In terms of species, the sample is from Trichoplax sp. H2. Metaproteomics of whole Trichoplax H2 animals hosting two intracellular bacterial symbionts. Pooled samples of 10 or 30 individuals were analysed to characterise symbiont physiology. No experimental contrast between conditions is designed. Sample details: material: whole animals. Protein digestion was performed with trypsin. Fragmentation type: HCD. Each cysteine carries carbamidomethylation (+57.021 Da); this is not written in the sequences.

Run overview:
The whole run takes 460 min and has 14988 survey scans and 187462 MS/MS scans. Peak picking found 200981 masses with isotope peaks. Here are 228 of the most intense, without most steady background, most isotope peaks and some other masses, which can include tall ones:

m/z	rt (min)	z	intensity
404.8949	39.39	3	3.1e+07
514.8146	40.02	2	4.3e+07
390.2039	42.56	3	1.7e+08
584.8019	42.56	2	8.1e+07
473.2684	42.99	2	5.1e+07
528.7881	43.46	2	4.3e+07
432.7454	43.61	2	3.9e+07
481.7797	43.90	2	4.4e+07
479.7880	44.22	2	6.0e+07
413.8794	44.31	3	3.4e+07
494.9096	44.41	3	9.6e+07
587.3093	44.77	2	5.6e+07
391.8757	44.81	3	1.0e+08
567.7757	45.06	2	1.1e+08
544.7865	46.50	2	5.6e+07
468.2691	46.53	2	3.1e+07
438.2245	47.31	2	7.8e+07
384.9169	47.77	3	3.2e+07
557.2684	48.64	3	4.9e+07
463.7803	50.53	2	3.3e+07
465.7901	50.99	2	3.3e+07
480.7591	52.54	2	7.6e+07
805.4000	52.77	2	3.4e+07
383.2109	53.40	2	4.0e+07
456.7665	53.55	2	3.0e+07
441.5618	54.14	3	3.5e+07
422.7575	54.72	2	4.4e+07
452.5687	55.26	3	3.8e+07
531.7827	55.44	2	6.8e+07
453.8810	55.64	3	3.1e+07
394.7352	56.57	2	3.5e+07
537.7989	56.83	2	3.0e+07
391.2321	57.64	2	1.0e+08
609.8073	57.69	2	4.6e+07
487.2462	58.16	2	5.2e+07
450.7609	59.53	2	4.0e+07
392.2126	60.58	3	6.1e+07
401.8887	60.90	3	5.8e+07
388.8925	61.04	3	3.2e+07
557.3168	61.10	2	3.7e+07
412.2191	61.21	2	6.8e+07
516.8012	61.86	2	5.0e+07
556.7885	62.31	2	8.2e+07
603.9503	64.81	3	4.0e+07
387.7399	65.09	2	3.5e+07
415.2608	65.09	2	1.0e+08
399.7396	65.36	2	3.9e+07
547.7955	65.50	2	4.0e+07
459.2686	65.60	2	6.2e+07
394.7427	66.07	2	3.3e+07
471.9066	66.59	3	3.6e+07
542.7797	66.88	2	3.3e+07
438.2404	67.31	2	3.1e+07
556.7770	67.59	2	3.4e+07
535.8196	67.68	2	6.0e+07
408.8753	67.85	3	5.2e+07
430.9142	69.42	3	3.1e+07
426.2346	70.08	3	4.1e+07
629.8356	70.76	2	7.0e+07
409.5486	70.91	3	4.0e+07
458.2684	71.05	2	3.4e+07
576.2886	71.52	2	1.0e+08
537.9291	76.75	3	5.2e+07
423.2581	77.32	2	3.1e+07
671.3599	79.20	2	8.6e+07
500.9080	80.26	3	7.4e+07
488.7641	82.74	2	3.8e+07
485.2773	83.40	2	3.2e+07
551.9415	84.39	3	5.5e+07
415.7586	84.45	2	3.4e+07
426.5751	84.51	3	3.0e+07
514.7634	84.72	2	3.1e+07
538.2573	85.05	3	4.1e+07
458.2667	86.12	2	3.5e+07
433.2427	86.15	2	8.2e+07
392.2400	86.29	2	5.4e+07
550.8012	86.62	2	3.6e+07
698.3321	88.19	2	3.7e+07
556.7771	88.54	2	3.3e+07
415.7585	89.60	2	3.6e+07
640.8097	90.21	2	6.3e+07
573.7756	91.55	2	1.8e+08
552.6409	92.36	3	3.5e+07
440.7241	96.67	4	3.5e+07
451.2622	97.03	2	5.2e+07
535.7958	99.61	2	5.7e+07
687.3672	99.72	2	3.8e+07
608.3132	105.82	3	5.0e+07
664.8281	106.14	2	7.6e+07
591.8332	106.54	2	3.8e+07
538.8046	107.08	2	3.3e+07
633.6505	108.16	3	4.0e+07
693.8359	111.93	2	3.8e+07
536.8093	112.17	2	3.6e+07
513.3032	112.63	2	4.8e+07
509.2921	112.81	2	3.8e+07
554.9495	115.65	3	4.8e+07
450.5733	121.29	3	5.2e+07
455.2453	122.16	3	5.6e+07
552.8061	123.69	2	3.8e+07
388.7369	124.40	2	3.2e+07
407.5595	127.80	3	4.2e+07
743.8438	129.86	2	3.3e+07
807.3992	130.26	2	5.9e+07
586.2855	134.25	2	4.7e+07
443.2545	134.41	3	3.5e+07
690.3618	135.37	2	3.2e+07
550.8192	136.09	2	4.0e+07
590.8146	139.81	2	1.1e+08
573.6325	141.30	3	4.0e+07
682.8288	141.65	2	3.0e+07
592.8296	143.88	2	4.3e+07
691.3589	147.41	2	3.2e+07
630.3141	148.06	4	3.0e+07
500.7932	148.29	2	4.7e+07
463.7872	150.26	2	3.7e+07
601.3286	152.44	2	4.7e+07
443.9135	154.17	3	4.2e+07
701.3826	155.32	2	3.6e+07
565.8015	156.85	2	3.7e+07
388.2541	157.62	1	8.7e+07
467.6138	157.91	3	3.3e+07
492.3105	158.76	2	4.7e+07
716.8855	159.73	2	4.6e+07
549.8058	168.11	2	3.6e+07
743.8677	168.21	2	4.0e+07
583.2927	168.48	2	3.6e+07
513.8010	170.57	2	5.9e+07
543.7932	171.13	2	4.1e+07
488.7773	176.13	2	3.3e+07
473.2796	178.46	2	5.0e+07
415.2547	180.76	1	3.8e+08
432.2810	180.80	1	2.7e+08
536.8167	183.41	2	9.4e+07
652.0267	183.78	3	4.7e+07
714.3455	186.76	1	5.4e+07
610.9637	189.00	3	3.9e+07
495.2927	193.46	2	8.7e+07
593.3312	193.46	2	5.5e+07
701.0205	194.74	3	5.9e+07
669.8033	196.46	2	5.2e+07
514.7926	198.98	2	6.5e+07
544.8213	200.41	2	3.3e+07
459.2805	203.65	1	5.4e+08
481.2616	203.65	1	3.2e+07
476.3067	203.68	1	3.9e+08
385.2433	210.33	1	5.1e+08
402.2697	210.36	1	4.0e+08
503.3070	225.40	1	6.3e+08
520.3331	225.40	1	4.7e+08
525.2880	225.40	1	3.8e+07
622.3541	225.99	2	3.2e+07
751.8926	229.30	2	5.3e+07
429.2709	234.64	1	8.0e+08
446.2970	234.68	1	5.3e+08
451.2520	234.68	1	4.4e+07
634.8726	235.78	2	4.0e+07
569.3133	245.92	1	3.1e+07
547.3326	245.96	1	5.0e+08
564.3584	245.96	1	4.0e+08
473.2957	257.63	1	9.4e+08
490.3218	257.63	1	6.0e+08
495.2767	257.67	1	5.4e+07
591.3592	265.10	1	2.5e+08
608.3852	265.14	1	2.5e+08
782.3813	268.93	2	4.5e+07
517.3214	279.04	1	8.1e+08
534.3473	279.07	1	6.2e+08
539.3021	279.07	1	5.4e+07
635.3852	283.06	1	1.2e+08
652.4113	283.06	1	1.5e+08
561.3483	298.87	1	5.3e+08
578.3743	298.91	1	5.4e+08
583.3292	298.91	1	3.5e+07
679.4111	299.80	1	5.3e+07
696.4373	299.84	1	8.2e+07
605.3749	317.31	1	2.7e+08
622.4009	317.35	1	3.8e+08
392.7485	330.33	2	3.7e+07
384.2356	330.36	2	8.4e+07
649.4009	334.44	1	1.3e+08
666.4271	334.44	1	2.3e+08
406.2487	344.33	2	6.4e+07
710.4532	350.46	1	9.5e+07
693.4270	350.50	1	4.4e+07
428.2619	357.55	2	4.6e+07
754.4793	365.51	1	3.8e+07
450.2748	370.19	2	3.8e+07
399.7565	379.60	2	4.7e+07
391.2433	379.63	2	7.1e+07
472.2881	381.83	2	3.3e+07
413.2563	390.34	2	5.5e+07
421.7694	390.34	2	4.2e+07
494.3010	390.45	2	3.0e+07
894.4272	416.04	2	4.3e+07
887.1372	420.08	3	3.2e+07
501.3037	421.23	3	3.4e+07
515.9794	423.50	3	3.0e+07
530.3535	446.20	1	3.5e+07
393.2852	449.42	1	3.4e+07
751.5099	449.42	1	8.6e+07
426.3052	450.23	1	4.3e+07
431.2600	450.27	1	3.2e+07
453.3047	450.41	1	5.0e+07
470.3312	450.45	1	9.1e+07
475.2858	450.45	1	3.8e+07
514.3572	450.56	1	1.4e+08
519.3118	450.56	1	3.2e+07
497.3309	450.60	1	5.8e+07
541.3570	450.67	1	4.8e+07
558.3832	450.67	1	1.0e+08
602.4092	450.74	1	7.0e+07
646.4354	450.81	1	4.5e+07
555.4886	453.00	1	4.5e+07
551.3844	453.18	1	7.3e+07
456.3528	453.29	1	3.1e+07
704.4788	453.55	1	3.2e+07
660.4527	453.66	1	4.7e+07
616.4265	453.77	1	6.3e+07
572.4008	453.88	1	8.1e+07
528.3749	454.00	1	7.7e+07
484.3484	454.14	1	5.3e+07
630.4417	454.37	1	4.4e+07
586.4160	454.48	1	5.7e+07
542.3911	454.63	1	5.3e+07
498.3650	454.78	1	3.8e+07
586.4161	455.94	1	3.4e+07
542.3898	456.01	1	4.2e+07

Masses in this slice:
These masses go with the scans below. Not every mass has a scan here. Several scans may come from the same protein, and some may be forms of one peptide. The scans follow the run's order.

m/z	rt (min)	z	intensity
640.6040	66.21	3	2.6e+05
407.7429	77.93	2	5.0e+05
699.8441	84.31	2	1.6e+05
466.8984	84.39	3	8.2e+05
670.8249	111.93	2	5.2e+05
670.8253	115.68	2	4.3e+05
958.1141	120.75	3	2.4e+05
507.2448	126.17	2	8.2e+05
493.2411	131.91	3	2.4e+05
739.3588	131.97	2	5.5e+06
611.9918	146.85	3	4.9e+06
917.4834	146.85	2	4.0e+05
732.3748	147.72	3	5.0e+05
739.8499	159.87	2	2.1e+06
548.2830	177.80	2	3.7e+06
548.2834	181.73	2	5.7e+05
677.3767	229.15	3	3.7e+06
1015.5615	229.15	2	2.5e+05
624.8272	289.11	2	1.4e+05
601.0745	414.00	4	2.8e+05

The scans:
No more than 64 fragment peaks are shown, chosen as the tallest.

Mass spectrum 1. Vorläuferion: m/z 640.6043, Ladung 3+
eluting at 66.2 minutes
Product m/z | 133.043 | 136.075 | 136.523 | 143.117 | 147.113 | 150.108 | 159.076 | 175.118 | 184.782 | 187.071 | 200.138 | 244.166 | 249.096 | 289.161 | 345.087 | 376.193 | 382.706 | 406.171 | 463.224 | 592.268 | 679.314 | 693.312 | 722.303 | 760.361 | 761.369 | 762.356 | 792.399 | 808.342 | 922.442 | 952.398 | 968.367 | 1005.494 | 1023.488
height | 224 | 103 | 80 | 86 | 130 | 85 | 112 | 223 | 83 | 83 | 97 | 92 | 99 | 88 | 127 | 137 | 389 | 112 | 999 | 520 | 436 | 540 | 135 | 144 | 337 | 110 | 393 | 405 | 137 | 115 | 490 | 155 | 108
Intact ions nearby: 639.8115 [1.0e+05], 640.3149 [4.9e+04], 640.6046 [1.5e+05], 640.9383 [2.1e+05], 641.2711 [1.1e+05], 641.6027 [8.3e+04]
Shortlist:
1. ADLQHNICCDTESSNR (prob. 99%)
From: Inositol hexakisphosphate and diphosphoinositol-pentakisphosphate kinase (TRIADDRAFT_19973, B3RHZ6, Trichoplax adhaerens)
Peak labels: 133.043 imm C(cam), 159.076 a_2, 175.118 y_1, 187.071 b_2, 289.161 y_2, 376.193 y_3, 463.224 y_4, 592.268 y_5, 679.314 b_6, 693.312 y_6, 792.399 b_7, 808.342 y_7, 968.367 y_8

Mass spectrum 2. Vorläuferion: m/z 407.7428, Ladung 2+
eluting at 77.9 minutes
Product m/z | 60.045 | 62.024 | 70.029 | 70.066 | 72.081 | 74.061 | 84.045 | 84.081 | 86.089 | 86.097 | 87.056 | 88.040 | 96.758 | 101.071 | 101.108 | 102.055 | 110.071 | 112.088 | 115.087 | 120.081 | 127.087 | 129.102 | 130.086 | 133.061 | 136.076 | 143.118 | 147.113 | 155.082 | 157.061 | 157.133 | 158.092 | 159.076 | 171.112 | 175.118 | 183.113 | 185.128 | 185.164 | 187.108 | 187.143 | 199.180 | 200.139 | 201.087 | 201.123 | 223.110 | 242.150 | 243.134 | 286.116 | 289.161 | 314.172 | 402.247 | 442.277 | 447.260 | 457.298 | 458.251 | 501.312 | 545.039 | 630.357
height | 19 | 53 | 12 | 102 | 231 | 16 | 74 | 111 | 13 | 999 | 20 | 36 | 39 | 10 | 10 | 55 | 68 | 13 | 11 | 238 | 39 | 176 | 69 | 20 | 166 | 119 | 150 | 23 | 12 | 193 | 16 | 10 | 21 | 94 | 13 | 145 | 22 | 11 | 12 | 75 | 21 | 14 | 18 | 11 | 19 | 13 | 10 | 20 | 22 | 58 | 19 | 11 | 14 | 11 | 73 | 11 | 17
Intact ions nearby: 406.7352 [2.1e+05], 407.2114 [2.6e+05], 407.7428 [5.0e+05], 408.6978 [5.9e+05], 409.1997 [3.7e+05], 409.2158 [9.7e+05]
Shortlist:
1. LAEVLNR (prob. 80%)
2. AIVELNR (prob. 10%)
Different peptides fit this precursor.
From: Leucine-rich repeat-containing protein 71 (TRIADDRAFT_52261, B3RM75, Trichoplax adhaerens), if the peptide is right
Peak labels (first sequence): 72.081 imm V, 84.045 imm E-H2O, 86.097 imm L/I, 87.056 imm N, 102.055 imm E, 112.088 imm R-NH3, 157.133 a_2, 158.092 y_1-NH3, 175.118 y_1, 185.128 b_2, 201.087 internal AE, 289.161 y_2, 314.172 b_3, 402.247 y_3, 501.312 y_4, 630.357 y_5

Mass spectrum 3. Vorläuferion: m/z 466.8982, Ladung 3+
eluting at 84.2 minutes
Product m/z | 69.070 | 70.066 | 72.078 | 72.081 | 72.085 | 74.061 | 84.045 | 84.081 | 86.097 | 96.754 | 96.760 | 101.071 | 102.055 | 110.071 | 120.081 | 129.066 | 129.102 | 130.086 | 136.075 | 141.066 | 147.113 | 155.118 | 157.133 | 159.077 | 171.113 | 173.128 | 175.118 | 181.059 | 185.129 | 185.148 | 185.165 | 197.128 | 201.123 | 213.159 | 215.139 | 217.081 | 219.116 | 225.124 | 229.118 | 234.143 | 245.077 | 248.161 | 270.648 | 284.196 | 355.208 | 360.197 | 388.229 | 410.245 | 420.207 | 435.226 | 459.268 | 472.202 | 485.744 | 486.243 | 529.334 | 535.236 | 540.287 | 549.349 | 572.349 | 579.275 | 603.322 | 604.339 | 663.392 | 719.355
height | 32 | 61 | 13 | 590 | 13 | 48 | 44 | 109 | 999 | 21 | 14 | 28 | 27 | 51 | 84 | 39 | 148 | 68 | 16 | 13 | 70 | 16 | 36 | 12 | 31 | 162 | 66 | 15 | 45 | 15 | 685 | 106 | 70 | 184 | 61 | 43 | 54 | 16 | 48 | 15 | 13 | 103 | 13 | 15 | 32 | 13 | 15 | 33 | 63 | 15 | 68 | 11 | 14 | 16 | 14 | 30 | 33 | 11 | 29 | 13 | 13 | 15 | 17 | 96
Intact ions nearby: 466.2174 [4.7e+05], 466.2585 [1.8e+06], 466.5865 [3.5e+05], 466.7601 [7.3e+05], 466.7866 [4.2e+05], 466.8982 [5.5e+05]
Shortlist:
1. EIADTCHLAVNR (prob. 99%)
From: Deoxyhypusine hydroxylase (TRIADDRAFT_18390, B3RM40, Trichoplax adhaerens)
Peak labels: 72.081 imm V, 74.061 imm T, 84.045 imm E-H2O, 86.097 imm L/I, 102.055 a_1, 110.071 imm H, 157.133 internal IA-CO, 171.113 internal AV, 175.118 y_1, 185.129 internal IA, 215.139 a_2, 217.081 internal DT, 225.124 b_2-H2O, 284.196 internal LAV, 355.208 y_6++, 388.229 y_3, 435.226 y_7++, 459.268 y_4, 485.744 y_8++, 486.243 y_8++ 13C, 572.349 y_5

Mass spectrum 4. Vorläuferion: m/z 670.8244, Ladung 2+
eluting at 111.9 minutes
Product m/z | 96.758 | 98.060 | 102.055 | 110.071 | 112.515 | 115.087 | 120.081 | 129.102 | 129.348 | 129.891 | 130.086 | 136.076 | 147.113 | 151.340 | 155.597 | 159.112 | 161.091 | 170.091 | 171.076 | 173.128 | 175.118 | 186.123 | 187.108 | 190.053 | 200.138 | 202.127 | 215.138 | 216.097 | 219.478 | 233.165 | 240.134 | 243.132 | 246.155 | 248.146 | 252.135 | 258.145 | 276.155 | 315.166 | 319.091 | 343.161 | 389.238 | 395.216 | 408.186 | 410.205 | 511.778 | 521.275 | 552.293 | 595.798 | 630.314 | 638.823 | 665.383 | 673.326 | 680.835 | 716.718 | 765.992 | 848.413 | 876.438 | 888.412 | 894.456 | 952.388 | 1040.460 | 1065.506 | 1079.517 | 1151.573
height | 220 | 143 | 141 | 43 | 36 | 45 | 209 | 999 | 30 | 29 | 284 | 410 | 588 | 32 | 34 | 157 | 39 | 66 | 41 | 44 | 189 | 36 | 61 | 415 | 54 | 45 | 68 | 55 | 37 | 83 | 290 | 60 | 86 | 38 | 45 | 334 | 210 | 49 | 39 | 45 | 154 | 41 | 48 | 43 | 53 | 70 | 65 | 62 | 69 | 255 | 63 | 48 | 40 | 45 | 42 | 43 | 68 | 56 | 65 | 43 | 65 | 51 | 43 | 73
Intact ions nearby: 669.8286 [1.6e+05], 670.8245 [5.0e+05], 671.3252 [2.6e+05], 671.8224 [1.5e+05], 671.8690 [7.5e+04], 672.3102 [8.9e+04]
Shortlist:
1. (+42.01)-M(+15.99)EKNDLYLEK (prob. 99%)
From: Sodium/potassium-transporting ATPase subunit beta (TRIADDRAFT_60772, B3S8X0, Trichoplax adhaerens)
Peak labels: 102.055 imm E, 129.102 y_1-H2O, 130.086 y_1-NH3, 136.076 imm Y, 147.113 y_1, 190.053 b_1, 258.145 y_2-H2O, 276.155 y_2, 319.091 b_2, 343.161 internal NDL, 389.238 y_3, 511.778 y_8++, 552.293 y_4, 638.823 p-CH4SO++, 665.383 y_5, 876.438 y_7-H2O, 888.412 b_7-CH4SO, 894.456 y_7, 1065.506 b_8, 1151.573 y_9

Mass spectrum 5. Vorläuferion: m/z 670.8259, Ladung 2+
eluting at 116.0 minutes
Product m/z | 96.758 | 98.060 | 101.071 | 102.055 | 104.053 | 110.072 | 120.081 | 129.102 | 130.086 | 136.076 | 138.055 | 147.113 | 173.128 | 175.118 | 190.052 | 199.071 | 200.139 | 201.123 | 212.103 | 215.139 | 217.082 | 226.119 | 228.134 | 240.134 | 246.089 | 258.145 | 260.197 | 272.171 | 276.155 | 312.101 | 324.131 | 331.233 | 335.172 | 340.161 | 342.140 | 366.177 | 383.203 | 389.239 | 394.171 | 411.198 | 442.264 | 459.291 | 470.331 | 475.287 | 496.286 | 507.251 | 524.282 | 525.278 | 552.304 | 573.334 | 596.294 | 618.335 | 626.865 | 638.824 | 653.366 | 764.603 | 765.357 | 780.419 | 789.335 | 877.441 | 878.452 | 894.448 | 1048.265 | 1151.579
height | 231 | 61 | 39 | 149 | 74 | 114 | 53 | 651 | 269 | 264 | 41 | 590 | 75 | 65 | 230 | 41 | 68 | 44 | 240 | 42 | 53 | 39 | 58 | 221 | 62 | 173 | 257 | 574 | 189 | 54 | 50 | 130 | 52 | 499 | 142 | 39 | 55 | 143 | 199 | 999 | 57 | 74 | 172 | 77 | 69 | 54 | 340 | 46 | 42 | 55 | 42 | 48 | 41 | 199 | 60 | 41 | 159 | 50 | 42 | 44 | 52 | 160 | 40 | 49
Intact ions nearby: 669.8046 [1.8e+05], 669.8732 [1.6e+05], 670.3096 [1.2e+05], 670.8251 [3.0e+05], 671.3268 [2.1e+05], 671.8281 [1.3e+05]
Same precursor as scan 4, but 4 min later. The peaks in common include scan 4's b_1, y_1, y_2, y_3, y_4, y_7 and y_9.
Shortlist:
1. (+42.01)-M(+15.99)EKNDLYLEK (prob. 99%)
From: Sodium/potassium-transporting ATPase subunit beta (TRIADDRAFT_60772, B3S8X0, Trichoplax adhaerens)
Peak labels: 102.055 imm E, 104.053 imm M, 129.102 y_1-H2O, 130.086 y_1-NH3, 136.076 imm Y, 147.113 y_1, 190.052 b_1, 258.145 y_2-H2O, 276.155 y_2, 389.239 y_3, 552.304 y_4, 638.824 p-CH4SO++, 780.419 y_6, 789.335 b_6, 877.441 y_7-NH3, 894.448 y_7, 1151.579 y_9

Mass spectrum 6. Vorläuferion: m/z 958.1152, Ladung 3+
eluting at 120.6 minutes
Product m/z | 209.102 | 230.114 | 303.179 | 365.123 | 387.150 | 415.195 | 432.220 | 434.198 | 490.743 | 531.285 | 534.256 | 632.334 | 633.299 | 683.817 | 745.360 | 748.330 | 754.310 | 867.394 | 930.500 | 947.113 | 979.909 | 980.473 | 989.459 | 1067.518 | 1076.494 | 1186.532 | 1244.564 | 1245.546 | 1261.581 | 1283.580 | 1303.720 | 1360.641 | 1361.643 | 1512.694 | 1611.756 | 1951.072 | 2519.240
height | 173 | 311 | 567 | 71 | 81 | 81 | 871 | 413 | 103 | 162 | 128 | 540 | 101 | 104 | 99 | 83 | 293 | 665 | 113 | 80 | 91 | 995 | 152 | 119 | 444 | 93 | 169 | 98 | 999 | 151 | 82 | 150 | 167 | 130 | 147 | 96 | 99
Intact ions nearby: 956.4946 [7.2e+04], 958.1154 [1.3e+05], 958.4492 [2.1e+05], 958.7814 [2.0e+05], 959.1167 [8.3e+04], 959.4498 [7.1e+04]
Shortlist:
1. HASQESNLLSSETQVGQSNNETVEQR (prob. 99%)
From: GIPC GH2 domain-containing protein (TRIADDRAFT_33832, B3SDC4, Trichoplax adhaerens)
Peak labels: 209.102 b_2, 230.114 internal TQ, 303.179 y_2, 415.195 y_3-NH3, 432.220 y_3, 434.198 b_8++, 490.743 b_9++, 531.285 y_4, 534.256 b_10++, 632.334 y_5, 633.299 b_12-H2O++, 683.817 b_13-H2O++, 748.330 b_14-NH3++, 754.310 b_7, 867.394 b_8, 980.473 b_9, 989.459 y_8, 1067.518 b_10, 1076.494 y_9, 1186.532 y_10-H2O, 1244.564 y_11-NH3, 1261.581 y_11, 1283.580 b_12, 1360.641 y_12, 1361.643 y_12 13C, 1512.694 b_14, 1611.756 b_15

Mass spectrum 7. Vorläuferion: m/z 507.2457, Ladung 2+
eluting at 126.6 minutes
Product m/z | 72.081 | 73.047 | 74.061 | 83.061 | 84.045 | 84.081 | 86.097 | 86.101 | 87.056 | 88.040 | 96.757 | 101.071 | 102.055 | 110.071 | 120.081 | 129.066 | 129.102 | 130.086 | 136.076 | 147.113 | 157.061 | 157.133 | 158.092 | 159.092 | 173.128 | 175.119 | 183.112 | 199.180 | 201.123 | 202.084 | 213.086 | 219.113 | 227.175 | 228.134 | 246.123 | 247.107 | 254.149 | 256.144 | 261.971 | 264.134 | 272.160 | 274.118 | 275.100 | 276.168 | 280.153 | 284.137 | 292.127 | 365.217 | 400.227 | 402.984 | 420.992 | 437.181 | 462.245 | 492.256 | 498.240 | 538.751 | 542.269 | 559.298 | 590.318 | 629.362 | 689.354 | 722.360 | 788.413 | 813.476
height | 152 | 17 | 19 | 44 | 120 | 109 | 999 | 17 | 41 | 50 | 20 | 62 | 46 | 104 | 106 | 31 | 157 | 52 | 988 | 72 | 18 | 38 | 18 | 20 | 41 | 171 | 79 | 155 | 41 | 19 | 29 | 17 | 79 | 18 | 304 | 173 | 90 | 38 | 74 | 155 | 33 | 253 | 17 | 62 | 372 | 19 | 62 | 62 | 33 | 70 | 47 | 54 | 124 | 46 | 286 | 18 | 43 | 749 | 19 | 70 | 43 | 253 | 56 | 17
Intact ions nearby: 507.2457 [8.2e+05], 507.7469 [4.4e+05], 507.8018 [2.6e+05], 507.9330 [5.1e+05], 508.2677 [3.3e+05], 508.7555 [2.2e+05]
Shortlist:
1. QYYPWTR (prob. 99%)
From: Sodium/potassium-transporting ATPase subunit beta (TRIADDRAFT_60772, B3S8X0, Trichoplax adhaerens)
Peak labels: 74.061 imm T, 84.045 imm Q-NH3, 101.071 a_1, 136.076 imm Y, 158.092 y_1-NH3, 159.092 imm W, 175.119 y_1, 256.144 internal PW-CO, 264.134 a_2, 274.118 b_2-H2O, 275.100 b_2-NH3, 276.168 y_2, 280.153 y_4++, 284.137 internal PW, 292.127 b_2, 437.181 b_3-H2O, 462.245 y_3, 498.240 p-H2O++, 542.269 y_4-NH3, 559.298 y_4, 722.360 y_5

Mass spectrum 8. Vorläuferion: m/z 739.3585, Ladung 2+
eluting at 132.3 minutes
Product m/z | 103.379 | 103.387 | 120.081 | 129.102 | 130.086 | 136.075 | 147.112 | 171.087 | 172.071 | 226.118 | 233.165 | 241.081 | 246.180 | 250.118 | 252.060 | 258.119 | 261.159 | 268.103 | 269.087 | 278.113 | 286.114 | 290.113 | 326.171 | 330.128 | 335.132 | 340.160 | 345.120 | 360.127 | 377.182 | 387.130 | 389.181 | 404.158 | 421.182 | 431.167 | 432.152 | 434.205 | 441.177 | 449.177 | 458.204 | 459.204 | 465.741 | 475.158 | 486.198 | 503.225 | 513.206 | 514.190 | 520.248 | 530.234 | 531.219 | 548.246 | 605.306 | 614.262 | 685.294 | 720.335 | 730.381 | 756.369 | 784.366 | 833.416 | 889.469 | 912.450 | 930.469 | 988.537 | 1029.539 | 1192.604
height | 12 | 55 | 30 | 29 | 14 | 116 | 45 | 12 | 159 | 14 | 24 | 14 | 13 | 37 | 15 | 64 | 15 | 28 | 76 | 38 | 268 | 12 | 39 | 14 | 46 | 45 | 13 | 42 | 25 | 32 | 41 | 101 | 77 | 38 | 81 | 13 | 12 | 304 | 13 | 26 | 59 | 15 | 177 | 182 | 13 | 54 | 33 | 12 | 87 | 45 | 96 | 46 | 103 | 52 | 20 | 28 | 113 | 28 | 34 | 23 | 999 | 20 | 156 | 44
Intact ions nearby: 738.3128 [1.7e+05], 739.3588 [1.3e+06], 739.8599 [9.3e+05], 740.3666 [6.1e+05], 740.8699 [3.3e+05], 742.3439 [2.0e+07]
Shortlist:
1. NGNYVPLDCQAVK (prob. 99%)
From: Sodium/potassium-transporting ATPase subunit beta (TRIADDRAFT_60772, B3S8X0, Trichoplax adhaerens)
Peak labels: 129.102 y_1-H2O, 130.086 y_1-NH3, 136.075 imm Y, 147.112 y_1, 172.071 b_2, 246.180 y_2, 250.118 internal NY-CO, 258.119 a_3, 268.103 b_3-H2O, 269.087 b_3-NH3, 278.113 internal NY, 286.114 b_3, 326.171 internal PLD, 335.132 internal GNY, 377.182 internal NYV, 421.182 a_4, 431.167 b_4-H2O, 432.152 b_4-NH3, 434.205 internal GNYV, 449.177 b_4, 459.204 internal CQAV, 465.741 y_8++, 475.158 internal DCQA, 486.198 internal PLDC, 520.248 a_5, 530.234 b_5-H2O, 531.219 b_5-NH3, 548.246 b_5, 605.306 y_5, 614.262 internal PLDCQ, 685.294 internal PLDCQA, 720.335 y_6, 833.416 y_7, 930.469 y_8, 1029.539 y_9, 1192.604 y_10

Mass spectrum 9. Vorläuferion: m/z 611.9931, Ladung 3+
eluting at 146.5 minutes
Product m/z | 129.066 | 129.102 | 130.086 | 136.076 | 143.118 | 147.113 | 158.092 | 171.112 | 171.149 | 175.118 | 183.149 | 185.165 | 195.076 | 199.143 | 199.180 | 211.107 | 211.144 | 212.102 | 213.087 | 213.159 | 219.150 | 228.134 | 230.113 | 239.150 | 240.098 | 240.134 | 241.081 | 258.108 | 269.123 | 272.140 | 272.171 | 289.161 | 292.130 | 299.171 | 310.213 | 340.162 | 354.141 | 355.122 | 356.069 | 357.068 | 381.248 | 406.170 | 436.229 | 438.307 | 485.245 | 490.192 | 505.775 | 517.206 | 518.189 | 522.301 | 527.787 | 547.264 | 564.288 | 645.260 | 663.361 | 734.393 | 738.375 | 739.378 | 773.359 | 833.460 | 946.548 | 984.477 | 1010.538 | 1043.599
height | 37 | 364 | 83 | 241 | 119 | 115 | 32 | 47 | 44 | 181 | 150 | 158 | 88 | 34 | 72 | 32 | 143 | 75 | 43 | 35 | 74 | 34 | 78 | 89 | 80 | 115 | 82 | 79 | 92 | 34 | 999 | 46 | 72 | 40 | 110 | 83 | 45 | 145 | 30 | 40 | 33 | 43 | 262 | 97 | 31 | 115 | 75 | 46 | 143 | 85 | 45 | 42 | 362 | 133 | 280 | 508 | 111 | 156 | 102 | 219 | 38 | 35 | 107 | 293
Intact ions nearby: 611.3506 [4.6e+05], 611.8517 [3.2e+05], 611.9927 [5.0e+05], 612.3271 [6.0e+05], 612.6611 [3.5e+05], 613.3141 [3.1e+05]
Shortlist:
1. QENYQKPLVAVQFNR (prob. 99%)
From: Sodium/potassium-transporting ATPase subunit beta (TRIADDRAFT_60772, B3S8X0, Trichoplax adhaerens)
Peak labels: 136.076 imm Y, 143.118 internal VA-CO, 158.092 y_1-NH3, 171.112 internal VA, 175.118 y_1, 183.149 internal PL-CO, 185.165 internal LV-CO, 211.144 internal PL, 213.159 internal LV, 228.134 internal VQ, 230.113 a_2, 240.098 b_2-H2O, 241.081 b_2-NH3, 258.108 b_2, 289.161 y_2, 292.130 internal YQ, 299.171 internal AVQ, 310.213 internal PLV, 354.141 b_3-H2O, 355.122 b_3-NH3, 381.248 internal PLVA, 406.170 internal NYQ, 436.229 y_3, 438.307 internal KPLV, 517.206 b_4-H2O, 518.189 b_4-NH3, 522.301 y_9++, 547.264 y_4-NH3, 564.288 y_4, 645.260 b_5-H2O, 663.361 y_5, 734.393 y_6, 773.359 b_6-H2O, 833.460 y_7, 946.548 y_8, 984.477 b_8-NH3, 1043.599 y_9

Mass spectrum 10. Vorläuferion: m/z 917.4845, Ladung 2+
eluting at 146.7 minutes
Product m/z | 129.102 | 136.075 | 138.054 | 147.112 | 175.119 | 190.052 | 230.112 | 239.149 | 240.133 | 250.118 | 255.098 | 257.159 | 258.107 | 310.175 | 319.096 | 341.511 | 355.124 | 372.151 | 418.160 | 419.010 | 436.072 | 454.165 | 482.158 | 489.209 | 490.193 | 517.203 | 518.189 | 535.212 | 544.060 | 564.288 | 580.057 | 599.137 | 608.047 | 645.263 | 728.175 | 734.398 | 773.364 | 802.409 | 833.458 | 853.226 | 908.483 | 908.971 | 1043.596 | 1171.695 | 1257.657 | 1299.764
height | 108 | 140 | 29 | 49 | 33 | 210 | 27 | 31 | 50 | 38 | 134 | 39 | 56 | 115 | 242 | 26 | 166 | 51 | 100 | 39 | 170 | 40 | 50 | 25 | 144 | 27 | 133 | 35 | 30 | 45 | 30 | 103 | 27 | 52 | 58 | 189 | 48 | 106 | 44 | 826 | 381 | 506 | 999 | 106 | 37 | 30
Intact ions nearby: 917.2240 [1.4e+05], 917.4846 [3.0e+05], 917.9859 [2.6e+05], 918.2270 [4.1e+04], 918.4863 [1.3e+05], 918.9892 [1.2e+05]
The same neutral mass as scan 9, in a different charge state and at about the same time. The peaks in common include that scan's b_2, y_1, y_4, y_6, y_7 and y_9.
Shortlist:
1. QENYQKPLVAVQFNR (prob. 99%)
From: Sodium/potassium-transporting ATPase subunit beta (TRIADDRAFT_60772, B3S8X0, Trichoplax adhaerens)
Peak labels: 136.075 imm Y, 175.119 y_1, 230.112 a_2, 257.159 internal QK, 258.107 b_2, 355.124 b_3-NH3, 372.151 b_3, 517.203 b_4-H2O, 518.189 b_4-NH3, 535.212 b_4, 564.288 y_4, 645.263 b_5-H2O, 734.398 y_6, 773.364 b_6-H2O, 833.458 y_7, 908.483 p-H2O++, 908.971 p-NH3++, 1043.596 y_9, 1171.695 y_10, 1299.764 y_11

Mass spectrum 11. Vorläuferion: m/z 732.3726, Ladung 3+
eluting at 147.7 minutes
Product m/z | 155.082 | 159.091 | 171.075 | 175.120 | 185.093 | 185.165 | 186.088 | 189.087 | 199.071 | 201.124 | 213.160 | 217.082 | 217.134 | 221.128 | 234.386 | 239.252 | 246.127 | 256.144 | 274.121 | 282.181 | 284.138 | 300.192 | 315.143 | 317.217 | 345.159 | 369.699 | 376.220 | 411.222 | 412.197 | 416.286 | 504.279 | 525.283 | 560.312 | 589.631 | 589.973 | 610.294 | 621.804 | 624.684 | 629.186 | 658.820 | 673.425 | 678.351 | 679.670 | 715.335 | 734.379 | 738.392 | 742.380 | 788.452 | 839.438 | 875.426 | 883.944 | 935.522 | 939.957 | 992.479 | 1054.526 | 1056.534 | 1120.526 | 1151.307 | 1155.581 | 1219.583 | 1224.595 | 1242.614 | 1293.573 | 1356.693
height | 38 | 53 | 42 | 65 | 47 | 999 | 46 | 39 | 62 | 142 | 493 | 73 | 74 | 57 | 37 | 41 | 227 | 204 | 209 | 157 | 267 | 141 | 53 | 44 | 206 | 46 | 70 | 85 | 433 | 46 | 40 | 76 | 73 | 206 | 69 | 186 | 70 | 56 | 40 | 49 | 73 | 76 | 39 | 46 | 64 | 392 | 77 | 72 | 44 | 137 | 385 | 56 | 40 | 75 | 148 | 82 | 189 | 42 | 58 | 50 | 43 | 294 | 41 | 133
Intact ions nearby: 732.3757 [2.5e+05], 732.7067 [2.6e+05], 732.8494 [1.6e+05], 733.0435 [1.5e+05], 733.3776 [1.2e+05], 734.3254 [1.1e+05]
Shortlist:
1. VLSEPWQLSTSQTPHQQTK (prob. 99%)
From: carnitine O-palmitoyltransferase (TRIADDRAFT_55550, B3RV72, Trichoplax adhaerens)
Peak labels: 159.091 imm W, 171.075 internal ST-H2O, 185.165 a_2, 189.087 internal ST, 199.071 internal SE-H2O, 201.124 internal LS, 213.160 b_2, 217.082 internal SE, 256.144 internal PW-CO, 282.181 b_3-H2O, 284.138 internal PW, 300.192 b_3, 315.143 internal WQ, 369.699 y_6++, 376.220 y_3, 411.222 b_4-H2O, 412.197 internal PWQ, 504.279 y_4, 525.283 internal PWQL, 621.804 y_11++, 678.351 y_12++, 738.392 y_6, 742.380 y_13++, 839.438 y_7, 875.426 y_15-NH3++, 883.944 y_15++, 939.957 y_16-NH3++, 1054.526 y_9, 1155.581 y_10, 1224.595 y_11-H2O, 1242.614 y_11, 1356.693 b_12

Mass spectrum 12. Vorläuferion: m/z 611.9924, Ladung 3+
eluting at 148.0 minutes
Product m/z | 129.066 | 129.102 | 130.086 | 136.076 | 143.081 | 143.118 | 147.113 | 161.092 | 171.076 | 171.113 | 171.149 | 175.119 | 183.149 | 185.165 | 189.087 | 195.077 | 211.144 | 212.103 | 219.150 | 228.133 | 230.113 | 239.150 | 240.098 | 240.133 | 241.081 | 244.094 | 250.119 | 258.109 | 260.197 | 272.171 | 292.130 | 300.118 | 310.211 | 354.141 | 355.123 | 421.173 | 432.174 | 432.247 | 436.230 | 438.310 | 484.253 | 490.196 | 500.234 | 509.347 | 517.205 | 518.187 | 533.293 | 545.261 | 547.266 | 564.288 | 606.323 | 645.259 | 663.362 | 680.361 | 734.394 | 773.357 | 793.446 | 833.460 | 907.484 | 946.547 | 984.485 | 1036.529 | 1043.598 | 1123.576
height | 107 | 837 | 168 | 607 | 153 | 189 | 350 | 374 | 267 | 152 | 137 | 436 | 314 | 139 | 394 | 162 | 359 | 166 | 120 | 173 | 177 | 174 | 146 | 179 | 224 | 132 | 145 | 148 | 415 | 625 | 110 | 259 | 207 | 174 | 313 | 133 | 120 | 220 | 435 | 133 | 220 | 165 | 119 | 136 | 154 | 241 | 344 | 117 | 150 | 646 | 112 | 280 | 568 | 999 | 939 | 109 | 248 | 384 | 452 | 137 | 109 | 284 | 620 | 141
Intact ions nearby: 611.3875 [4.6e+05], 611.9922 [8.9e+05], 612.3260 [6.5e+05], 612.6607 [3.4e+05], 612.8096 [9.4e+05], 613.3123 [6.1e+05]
Same neutral mass as scan 10, at another charge. Shared peaks include that scan's b_2, y_1, y_4, y_6, y_7 and y_9.
Shortlist:
1. QENYQKPLVAVQFNR (prob. 99%)
From: Sodium/potassium-transporting ATPase subunit beta (TRIADDRAFT_60772, B3S8X0, Trichoplax adhaerens)
Peak labels: 136.076 imm Y, 143.118 internal VA-CO, 171.113 internal VA, 175.119 y_1, 183.149 internal PL-CO, 211.144 internal PL, 228.133 internal VQ, 230.113 a_2, 240.098 b_2-H2O, 241.081 b_2-NH3, 244.094 internal EN, 258.109 b_2, 292.130 internal YQ, 310.211 internal PLV, 354.141 b_3-H2O, 355.123 b_3-NH3, 436.230 y_3, 438.310 internal KPLV, 517.205 b_4-H2O, 518.187 b_4-NH3, 547.266 y_4-NH3, 564.288 y_4, 645.259 b_5-H2O, 663.362 y_5, 734.394 y_6, 773.357 b_6-H2O, 833.460 y_7, 946.547 y_8, 984.485 b_8-NH3, 1043.598 y_9
Probably co-isolated: TSENIFTGDIK, charge 2, m/z 612.81; its peaks: 147.113 y_1, 189.087 b_2, 260.197 y_2, 432.174 b_4, 432.247 y_4, 533.293 y_5, 680.361 y_6, 793.446 y_7, 907.484 y_8, 1036.529 y_9

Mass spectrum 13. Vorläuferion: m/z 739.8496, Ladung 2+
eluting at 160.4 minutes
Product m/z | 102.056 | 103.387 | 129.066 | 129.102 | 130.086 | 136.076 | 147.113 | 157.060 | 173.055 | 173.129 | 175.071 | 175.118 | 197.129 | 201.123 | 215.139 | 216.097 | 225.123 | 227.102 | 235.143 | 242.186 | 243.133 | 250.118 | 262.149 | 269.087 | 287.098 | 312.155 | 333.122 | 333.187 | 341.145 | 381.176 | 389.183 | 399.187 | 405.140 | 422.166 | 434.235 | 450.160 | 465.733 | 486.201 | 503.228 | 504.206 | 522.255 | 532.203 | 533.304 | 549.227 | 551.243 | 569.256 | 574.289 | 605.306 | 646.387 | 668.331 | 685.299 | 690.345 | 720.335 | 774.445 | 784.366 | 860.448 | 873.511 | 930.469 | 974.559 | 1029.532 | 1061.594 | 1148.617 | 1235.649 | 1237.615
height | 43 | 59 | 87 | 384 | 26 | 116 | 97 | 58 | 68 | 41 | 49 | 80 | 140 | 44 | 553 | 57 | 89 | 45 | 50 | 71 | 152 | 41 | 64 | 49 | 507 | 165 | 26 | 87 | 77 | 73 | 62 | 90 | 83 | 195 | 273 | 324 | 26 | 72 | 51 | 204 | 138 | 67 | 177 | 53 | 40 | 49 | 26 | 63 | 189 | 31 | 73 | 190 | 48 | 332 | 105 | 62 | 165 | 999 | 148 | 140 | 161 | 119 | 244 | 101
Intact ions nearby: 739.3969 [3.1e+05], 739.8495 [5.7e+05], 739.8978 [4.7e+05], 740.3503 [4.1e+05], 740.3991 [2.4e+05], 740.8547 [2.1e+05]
Relative to scan 8, the neutral mass is about 0.98 Da heavier. Recurring here: that scan's y_1, y_5, y_6, y_8, y_8++ and y_9. Moved by the same mass: that scan's b_2 to 173.055, b_3 to 287.098, b_4 to 450.160, b_5 to 549.227.
Shortlist:
1. N(+0.98)GNYVPLDCQAVK (prob. 95%)
From: Sodium/potassium-transporting ATPase subunit beta (TRIADDRAFT_60772, B3S8X0, Trichoplax adhaerens)
Peak labels: 129.102 y_1-H2O, 130.086 y_1-NH3, 136.076 imm Y, 147.113 y_1, 173.055 b_2, 269.087 b_3-H2O, 287.098 b_3, 422.166 a_4, 450.160 b_4, 465.733 y_8++, 486.201 internal PLDC, 532.203 b_5-NH3, 549.227 b_5, 605.306 y_5, 685.299 internal PLDCQA, 720.335 y_6, 930.469 y_8, 1029.532 y_9

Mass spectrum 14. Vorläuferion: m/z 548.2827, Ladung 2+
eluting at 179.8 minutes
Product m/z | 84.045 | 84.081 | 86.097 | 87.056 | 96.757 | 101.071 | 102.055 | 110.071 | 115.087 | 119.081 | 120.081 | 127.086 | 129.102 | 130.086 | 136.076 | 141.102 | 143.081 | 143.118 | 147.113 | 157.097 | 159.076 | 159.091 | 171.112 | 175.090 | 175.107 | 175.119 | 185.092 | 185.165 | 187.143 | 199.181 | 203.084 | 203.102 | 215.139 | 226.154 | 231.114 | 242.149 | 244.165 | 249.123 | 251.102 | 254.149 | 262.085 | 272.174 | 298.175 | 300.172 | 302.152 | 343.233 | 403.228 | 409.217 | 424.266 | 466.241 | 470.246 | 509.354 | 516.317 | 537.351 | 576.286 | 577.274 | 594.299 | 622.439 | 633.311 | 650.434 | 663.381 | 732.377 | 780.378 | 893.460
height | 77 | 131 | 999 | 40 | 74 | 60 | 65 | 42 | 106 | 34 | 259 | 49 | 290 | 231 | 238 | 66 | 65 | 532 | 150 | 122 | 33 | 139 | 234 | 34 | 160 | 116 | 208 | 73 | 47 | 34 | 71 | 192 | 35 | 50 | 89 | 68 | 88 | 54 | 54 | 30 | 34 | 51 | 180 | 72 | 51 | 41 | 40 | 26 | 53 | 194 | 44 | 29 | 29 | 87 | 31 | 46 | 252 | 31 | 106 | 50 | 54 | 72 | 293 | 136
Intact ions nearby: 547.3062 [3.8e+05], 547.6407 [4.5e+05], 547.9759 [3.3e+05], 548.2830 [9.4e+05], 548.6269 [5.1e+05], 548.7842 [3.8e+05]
Shortlist:
1. TTLWQGFSR (prob. 99%)
From: Sodium/potassium-transporting ATPase subunit beta (TRIADDRAFT_60772, B3S8X0, Trichoplax adhaerens)
Peak labels: 84.045 imm Q-NH3, 86.097 imm L/I, 101.071 imm Q, 120.081 imm F, 159.091 imm W, 175.107 a_2, 175.119 y_1, 185.092 b_2-H2O, 187.143 internal TL-CO, 203.102 b_2, 215.139 internal TL, 272.174 internal LW-CO, 298.175 b_3-H2O, 300.172 internal LW, 409.217 y_3, 466.241 y_4, 576.286 y_5-H2O, 577.274 y_5-NH3, 594.299 y_5, 780.378 y_6, 893.460 y_7

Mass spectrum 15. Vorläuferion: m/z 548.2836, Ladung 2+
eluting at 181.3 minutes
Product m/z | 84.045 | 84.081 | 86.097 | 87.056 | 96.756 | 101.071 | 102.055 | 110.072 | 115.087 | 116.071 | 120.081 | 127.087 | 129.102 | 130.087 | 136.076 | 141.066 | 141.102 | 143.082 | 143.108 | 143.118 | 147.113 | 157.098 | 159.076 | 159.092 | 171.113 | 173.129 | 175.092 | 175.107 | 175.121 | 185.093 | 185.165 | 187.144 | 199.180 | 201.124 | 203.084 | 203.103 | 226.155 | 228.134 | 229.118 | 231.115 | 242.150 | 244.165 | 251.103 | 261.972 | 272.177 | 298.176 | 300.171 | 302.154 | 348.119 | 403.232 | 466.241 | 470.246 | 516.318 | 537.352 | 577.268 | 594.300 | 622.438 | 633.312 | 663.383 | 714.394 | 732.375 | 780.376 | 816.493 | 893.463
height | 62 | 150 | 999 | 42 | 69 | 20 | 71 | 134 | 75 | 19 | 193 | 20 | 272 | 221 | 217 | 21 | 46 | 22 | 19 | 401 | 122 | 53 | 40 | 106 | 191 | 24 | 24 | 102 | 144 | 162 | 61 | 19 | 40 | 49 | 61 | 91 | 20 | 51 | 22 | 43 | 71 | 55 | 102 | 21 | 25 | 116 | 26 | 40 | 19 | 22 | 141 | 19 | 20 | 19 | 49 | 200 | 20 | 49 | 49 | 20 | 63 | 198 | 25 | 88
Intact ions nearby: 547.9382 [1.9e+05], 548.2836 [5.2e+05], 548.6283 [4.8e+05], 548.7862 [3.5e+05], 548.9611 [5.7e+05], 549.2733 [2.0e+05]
The same precursor as scan 14, but 2 min later. The peaks in common include scan 14's b_2, y_1, y_4, y_5, y_6 and y_7.
Shortlist:
1. TTLWQGFSR (prob. 99%)
From: Sodium/potassium-transporting ATPase subunit beta (TRIADDRAFT_60772, B3S8X0, Trichoplax adhaerens)
Peak labels: 84.045 imm Q-NH3, 86.097 imm L/I, 101.071 imm Q, 120.081 imm F, 159.092 imm W, 175.107 a_2, 175.121 y_1, 185.093 b_2-H2O, 203.103 b_2, 272.177 internal LW-CO, 298.176 b_3-H2O, 300.171 internal LW, 466.241 y_4, 577.268 y_5-NH3, 594.300 y_5, 780.376 y_6, 893.463 y_7
Probably co-isolated: AVAMVLNNVVYGTHR, charge 3, m/z 548.63; its peaks: 171.113 b_2, 242.150 b_3, 470.246 y_4, 633.312 y_5, 732.375 y_6

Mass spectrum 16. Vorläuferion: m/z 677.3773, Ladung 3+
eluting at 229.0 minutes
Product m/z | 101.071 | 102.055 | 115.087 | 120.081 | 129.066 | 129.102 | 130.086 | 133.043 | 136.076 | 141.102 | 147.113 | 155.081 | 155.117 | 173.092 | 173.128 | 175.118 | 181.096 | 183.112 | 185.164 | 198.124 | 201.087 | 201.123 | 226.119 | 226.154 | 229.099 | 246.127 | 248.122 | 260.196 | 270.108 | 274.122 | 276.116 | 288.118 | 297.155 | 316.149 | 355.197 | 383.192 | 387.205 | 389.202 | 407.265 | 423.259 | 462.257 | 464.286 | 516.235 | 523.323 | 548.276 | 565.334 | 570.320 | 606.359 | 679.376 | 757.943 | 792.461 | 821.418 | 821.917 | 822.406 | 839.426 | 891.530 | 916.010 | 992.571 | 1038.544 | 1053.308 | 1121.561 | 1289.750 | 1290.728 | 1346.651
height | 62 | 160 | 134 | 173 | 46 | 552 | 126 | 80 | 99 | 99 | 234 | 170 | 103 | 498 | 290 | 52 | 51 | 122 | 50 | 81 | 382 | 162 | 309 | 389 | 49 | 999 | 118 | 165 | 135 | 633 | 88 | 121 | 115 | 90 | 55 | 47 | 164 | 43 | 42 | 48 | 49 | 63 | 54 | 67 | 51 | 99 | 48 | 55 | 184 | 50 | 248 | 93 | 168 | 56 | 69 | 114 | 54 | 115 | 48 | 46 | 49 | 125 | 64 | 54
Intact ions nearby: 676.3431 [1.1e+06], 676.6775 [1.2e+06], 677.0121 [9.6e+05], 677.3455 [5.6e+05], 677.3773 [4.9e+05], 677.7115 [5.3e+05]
Shortlist:
1. AESLDPKPTVTVINTGFLK (prob. 99%)
From: Sodium/potassium-transporting ATPase subunit beta (TRIADDRAFT_60772, B3S8X0, Trichoplax adhaerens)
Peak labels: 102.055 imm E, 120.081 imm F, 129.102 y_1-H2O, 130.086 y_1-NH3, 147.113 y_1, 173.092 a_2, 201.087 b_2, 260.196 y_2, 270.108 b_3-H2O, 288.118 b_3, 316.149 internal SLD, 383.192 b_4-H2O, 407.265 y_3, 464.286 y_4, 516.235 b_5, 523.323 internal PKPTV, 565.334 y_5, 679.376 y_6, 757.943 y_14++, 792.461 y_7, 891.530 y_8, 992.571 y_9, 1038.544 b_10, 1289.750 y_12

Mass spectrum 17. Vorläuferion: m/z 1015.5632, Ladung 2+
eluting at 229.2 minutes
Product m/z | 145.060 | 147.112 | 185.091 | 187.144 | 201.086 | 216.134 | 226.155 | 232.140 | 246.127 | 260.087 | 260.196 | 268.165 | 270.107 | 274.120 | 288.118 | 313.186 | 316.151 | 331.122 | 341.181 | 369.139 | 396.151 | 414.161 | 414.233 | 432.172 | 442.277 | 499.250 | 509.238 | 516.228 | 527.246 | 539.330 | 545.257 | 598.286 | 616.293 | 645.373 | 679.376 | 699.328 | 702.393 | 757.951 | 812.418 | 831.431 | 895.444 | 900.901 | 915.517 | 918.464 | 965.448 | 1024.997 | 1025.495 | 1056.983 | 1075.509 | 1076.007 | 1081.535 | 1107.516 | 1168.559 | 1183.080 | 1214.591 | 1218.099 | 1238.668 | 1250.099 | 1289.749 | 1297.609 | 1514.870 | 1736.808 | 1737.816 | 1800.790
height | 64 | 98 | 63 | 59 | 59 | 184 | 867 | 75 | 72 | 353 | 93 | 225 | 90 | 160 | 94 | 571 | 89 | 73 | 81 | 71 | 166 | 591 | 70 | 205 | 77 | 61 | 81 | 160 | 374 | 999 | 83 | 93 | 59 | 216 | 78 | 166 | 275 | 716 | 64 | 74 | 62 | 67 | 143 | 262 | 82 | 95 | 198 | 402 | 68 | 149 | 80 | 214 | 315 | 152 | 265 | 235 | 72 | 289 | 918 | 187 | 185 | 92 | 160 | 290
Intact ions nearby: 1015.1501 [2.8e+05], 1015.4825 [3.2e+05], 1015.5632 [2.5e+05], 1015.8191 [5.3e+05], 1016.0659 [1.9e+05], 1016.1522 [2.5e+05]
The same neutral mass as scan 16, at another charge and at about the same time. The peaks in common include that scan's b_2, b_3, b_5, y_1, y_2, y_6, y_12 and y_14++.
Shortlist:
1. AESLDPKPTVTVINTGFLK (prob. 99%)
From: Sodium/potassium-transporting ATPase subunit beta (TRIADDRAFT_60772, B3S8X0, Trichoplax adhaerens)
Peak labels: 147.112 y_1, 201.086 b_2, 260.196 y_2, 270.107 b_3-H2O, 288.118 b_3, 316.151 internal SLD, 341.181 internal DPK, 516.228 b_5, 645.373 y_12++, 679.376 y_6, 757.951 y_14++, 915.517 y_17++, 1238.668 b_12, 1289.749 y_12, 1514.870 y_14
Probably co-isolated: SGDATIATLTPSKPM(+15.99)CVESYSEYPPLGR, charge 3, m/z 1015.15; its peaks: 145.060 b_2, 232.140 y_2, 260.087 b_3, 331.122 b_4, 432.172 b_5, 442.277 y_4, 539.330 y_5, 545.257 b_6, 616.293 b_7, 702.393 y_6, 831.431 y_7, 918.464 y_8, 1168.559 y_10, 1297.609 y_11, 1800.790 y_15

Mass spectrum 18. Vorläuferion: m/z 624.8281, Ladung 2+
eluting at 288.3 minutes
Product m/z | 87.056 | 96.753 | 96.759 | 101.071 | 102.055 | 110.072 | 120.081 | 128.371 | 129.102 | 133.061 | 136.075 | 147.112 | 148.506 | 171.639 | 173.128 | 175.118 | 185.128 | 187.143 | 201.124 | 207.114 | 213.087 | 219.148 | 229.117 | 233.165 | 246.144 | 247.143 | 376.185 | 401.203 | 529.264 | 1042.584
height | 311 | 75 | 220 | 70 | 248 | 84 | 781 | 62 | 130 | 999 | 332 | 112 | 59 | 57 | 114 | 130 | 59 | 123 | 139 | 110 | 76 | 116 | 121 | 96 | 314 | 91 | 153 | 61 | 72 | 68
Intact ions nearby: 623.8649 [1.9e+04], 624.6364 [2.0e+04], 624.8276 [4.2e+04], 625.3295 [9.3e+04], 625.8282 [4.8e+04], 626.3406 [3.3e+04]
Shortlist:
1. LSEAQVFVEIN (prob. 99%)
From: Sodium/potassium-transporting ATPase subunit beta (TRIADDRAFT_60772, B3S8X0, Trichoplax adhaerens)
Peak labels: 87.056 imm N, 101.071 imm Q, 102.055 imm E, 120.081 imm F, 133.061 y_1, 173.128 a_2, 201.124 b_2, 219.148 internal VF-CO, 229.117 y_2-NH3, 246.144 y_2, 247.143 internal VF, 376.185 internal FVE, 401.203 b_4, 529.264 b_5

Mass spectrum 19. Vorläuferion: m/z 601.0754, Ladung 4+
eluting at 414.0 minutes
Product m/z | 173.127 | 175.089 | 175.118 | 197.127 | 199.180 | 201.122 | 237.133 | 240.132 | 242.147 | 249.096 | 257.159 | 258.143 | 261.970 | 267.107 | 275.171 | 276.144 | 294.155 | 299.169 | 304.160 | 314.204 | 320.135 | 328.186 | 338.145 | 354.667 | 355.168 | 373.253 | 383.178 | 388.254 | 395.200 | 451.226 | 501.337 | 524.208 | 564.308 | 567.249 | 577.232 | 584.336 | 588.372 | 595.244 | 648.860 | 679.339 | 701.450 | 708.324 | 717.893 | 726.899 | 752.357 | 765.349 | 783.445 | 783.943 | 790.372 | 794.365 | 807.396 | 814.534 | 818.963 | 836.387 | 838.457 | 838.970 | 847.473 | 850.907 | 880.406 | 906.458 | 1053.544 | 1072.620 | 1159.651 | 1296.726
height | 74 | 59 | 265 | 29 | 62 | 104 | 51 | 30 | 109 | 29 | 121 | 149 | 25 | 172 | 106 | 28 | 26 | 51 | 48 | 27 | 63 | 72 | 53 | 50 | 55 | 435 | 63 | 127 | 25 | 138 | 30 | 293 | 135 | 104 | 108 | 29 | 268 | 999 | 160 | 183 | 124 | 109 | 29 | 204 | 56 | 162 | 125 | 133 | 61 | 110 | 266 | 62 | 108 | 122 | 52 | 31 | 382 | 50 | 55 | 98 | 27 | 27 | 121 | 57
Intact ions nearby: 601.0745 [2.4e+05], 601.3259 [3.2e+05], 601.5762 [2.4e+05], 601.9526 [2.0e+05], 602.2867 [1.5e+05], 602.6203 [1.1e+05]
Shortlist:
1. HEAGEALGAIGVHSEELLSLLQK (prob. 99%)
From: Deoxyhypusine hydroxylase (TRIADDRAFT_18390, B3RM40, Trichoplax adhaerens)
Peak labels: 173.127 internal LS-CO, 201.122 internal LS, 237.133 internal VH, 242.147 internal LQ, 249.096 b_2-H2O, 257.159 y_2-H2O, 258.143 y_2-NH3, 267.107 b_2, 275.171 y_2, 294.155 internal GVH, 299.169 internal GAIG, 314.204 internal LLS, 320.135 b_3-H2O, 338.145 b_3, 354.667 b_7++, 383.178 b_8++, 388.254 y_3, 501.337 y_4, 524.208 b_5, 567.249 a_6, 577.232 b_6-H2O, 588.372 y_5, 595.244 b_6, 648.860 y_11++, 701.450 y_6, 708.324 b_7, 717.893 y_13-H2O++, 726.899 y_13++, 765.349 b_8, 783.445 y_14++, 783.943 y_14++ 13C, 794.365 b_16++, 814.534 y_7, 818.963 y_15++, 836.387 b_9, 847.473 y_16++, 850.907 b_17++, 1072.620 y_9, 1159.651 y_10
Probably co-isolated: AMSIM(+15.99)NSFVQDIFER, charge 3, m/z 601.95; its peaks: 175.118 y_1, 304.160 y_2, 451.226 y_3, 564.308 y_4, 679.339 y_5, 807.396 y_6, 906.458 y_7

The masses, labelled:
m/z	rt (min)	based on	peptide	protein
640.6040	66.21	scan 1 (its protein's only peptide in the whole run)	ADLQHNICCDTESSNR	Inositol hexakisphosphate and diphosphoinositol-pentakisphosphate kinase (B3RHZ6) (rests on one peptide)
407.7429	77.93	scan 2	LAEVLNR (uncertain)	Leucine-rich repeat-containing protein 71 (B3RM75), if the peptide is right
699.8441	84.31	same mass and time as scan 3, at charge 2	EIADTCHLAVNR	Deoxyhypusine hydroxylase (B3RM40)
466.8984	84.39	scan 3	EIADTCHLAVNR	Deoxyhypusine hydroxylase (B3RM40)
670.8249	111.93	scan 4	(+42.01)-M(+15.99)EKNDLYLEK	Sodium/potassium-transporting ATPase subunit beta (B3S8X0)
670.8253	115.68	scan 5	(+42.01)-M(+15.99)EKNDLYLEK	Sodium/potassium-transporting ATPase subunit beta (B3S8X0)
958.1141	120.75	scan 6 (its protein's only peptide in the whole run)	HASQESNLLSSETQVGQSNNETVEQR	GIPC GH2 domain-containing protein (B3SDC4) (rests on one peptide)
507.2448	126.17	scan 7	QYYPWTR	Sodium/potassium-transporting ATPase subunit beta (B3S8X0)
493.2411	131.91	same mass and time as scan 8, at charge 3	NGNYVPLDCQAVK	Sodium/potassium-transporting ATPase subunit beta (B3S8X0)
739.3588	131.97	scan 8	NGNYVPLDCQAVK	Sodium/potassium-transporting ATPase subunit beta (B3S8X0)
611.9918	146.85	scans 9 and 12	QENYQKPLVAVQFNR	Sodium/potassium-transporting ATPase subunit beta (B3S8X0)
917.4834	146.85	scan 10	QENYQKPLVAVQFNR	Sodium/potassium-transporting ATPase subunit beta (B3S8X0)
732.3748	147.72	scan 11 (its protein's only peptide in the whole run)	VLSEPWQLSTSQTPHQQTK	carnitine O-palmitoyltransferase (B3RV72) (rests on one peptide)
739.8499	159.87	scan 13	N(+0.98)GNYVPLDCQAVK	Sodium/potassium-transporting ATPase subunit beta (B3S8X0)
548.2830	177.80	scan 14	TTLWQGFSR	Sodium/potassium-transporting ATPase subunit beta (B3S8X0)
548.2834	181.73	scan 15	TTLWQGFSR	Sodium/potassium-transporting ATPase subunit beta (B3S8X0)
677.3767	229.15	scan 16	AESLDPKPTVTVINTGFLK	Sodium/potassium-transporting ATPase subunit beta (B3S8X0)
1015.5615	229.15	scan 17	AESLDPKPTVTVINTGFLK	Sodium/potassium-transporting ATPase subunit beta (B3S8X0)
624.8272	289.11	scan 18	LSEAQVFVEIN	Sodium/potassium-transporting ATPase subunit beta (B3S8X0)
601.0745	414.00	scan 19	HEAGEALGAIGVHSEELLSLLQK	Deoxyhypusine hydroxylase (B3RM40)

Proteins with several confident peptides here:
- Scans 3 and 19: 2 peptides of Deoxyhypusine hydroxylase (TRIADDRAFT_18390, B3RM40, Trichoplax adhaerens). These scans cover residues 110-132 and 140-151 of its 327 residues.
- Scans 4, 5, 7, 8, 9, 10, 12, 13, 14, 15, 16, 17 and 18: 7 peptides of Sodium/potassium-transporting ATPase subunit beta (TRIADDRAFT_60772, B3S8X0, Trichoplax adhaerens). These scans cover residues 1-10, 17-25, 174-227 and 252-262 of its 262 residues.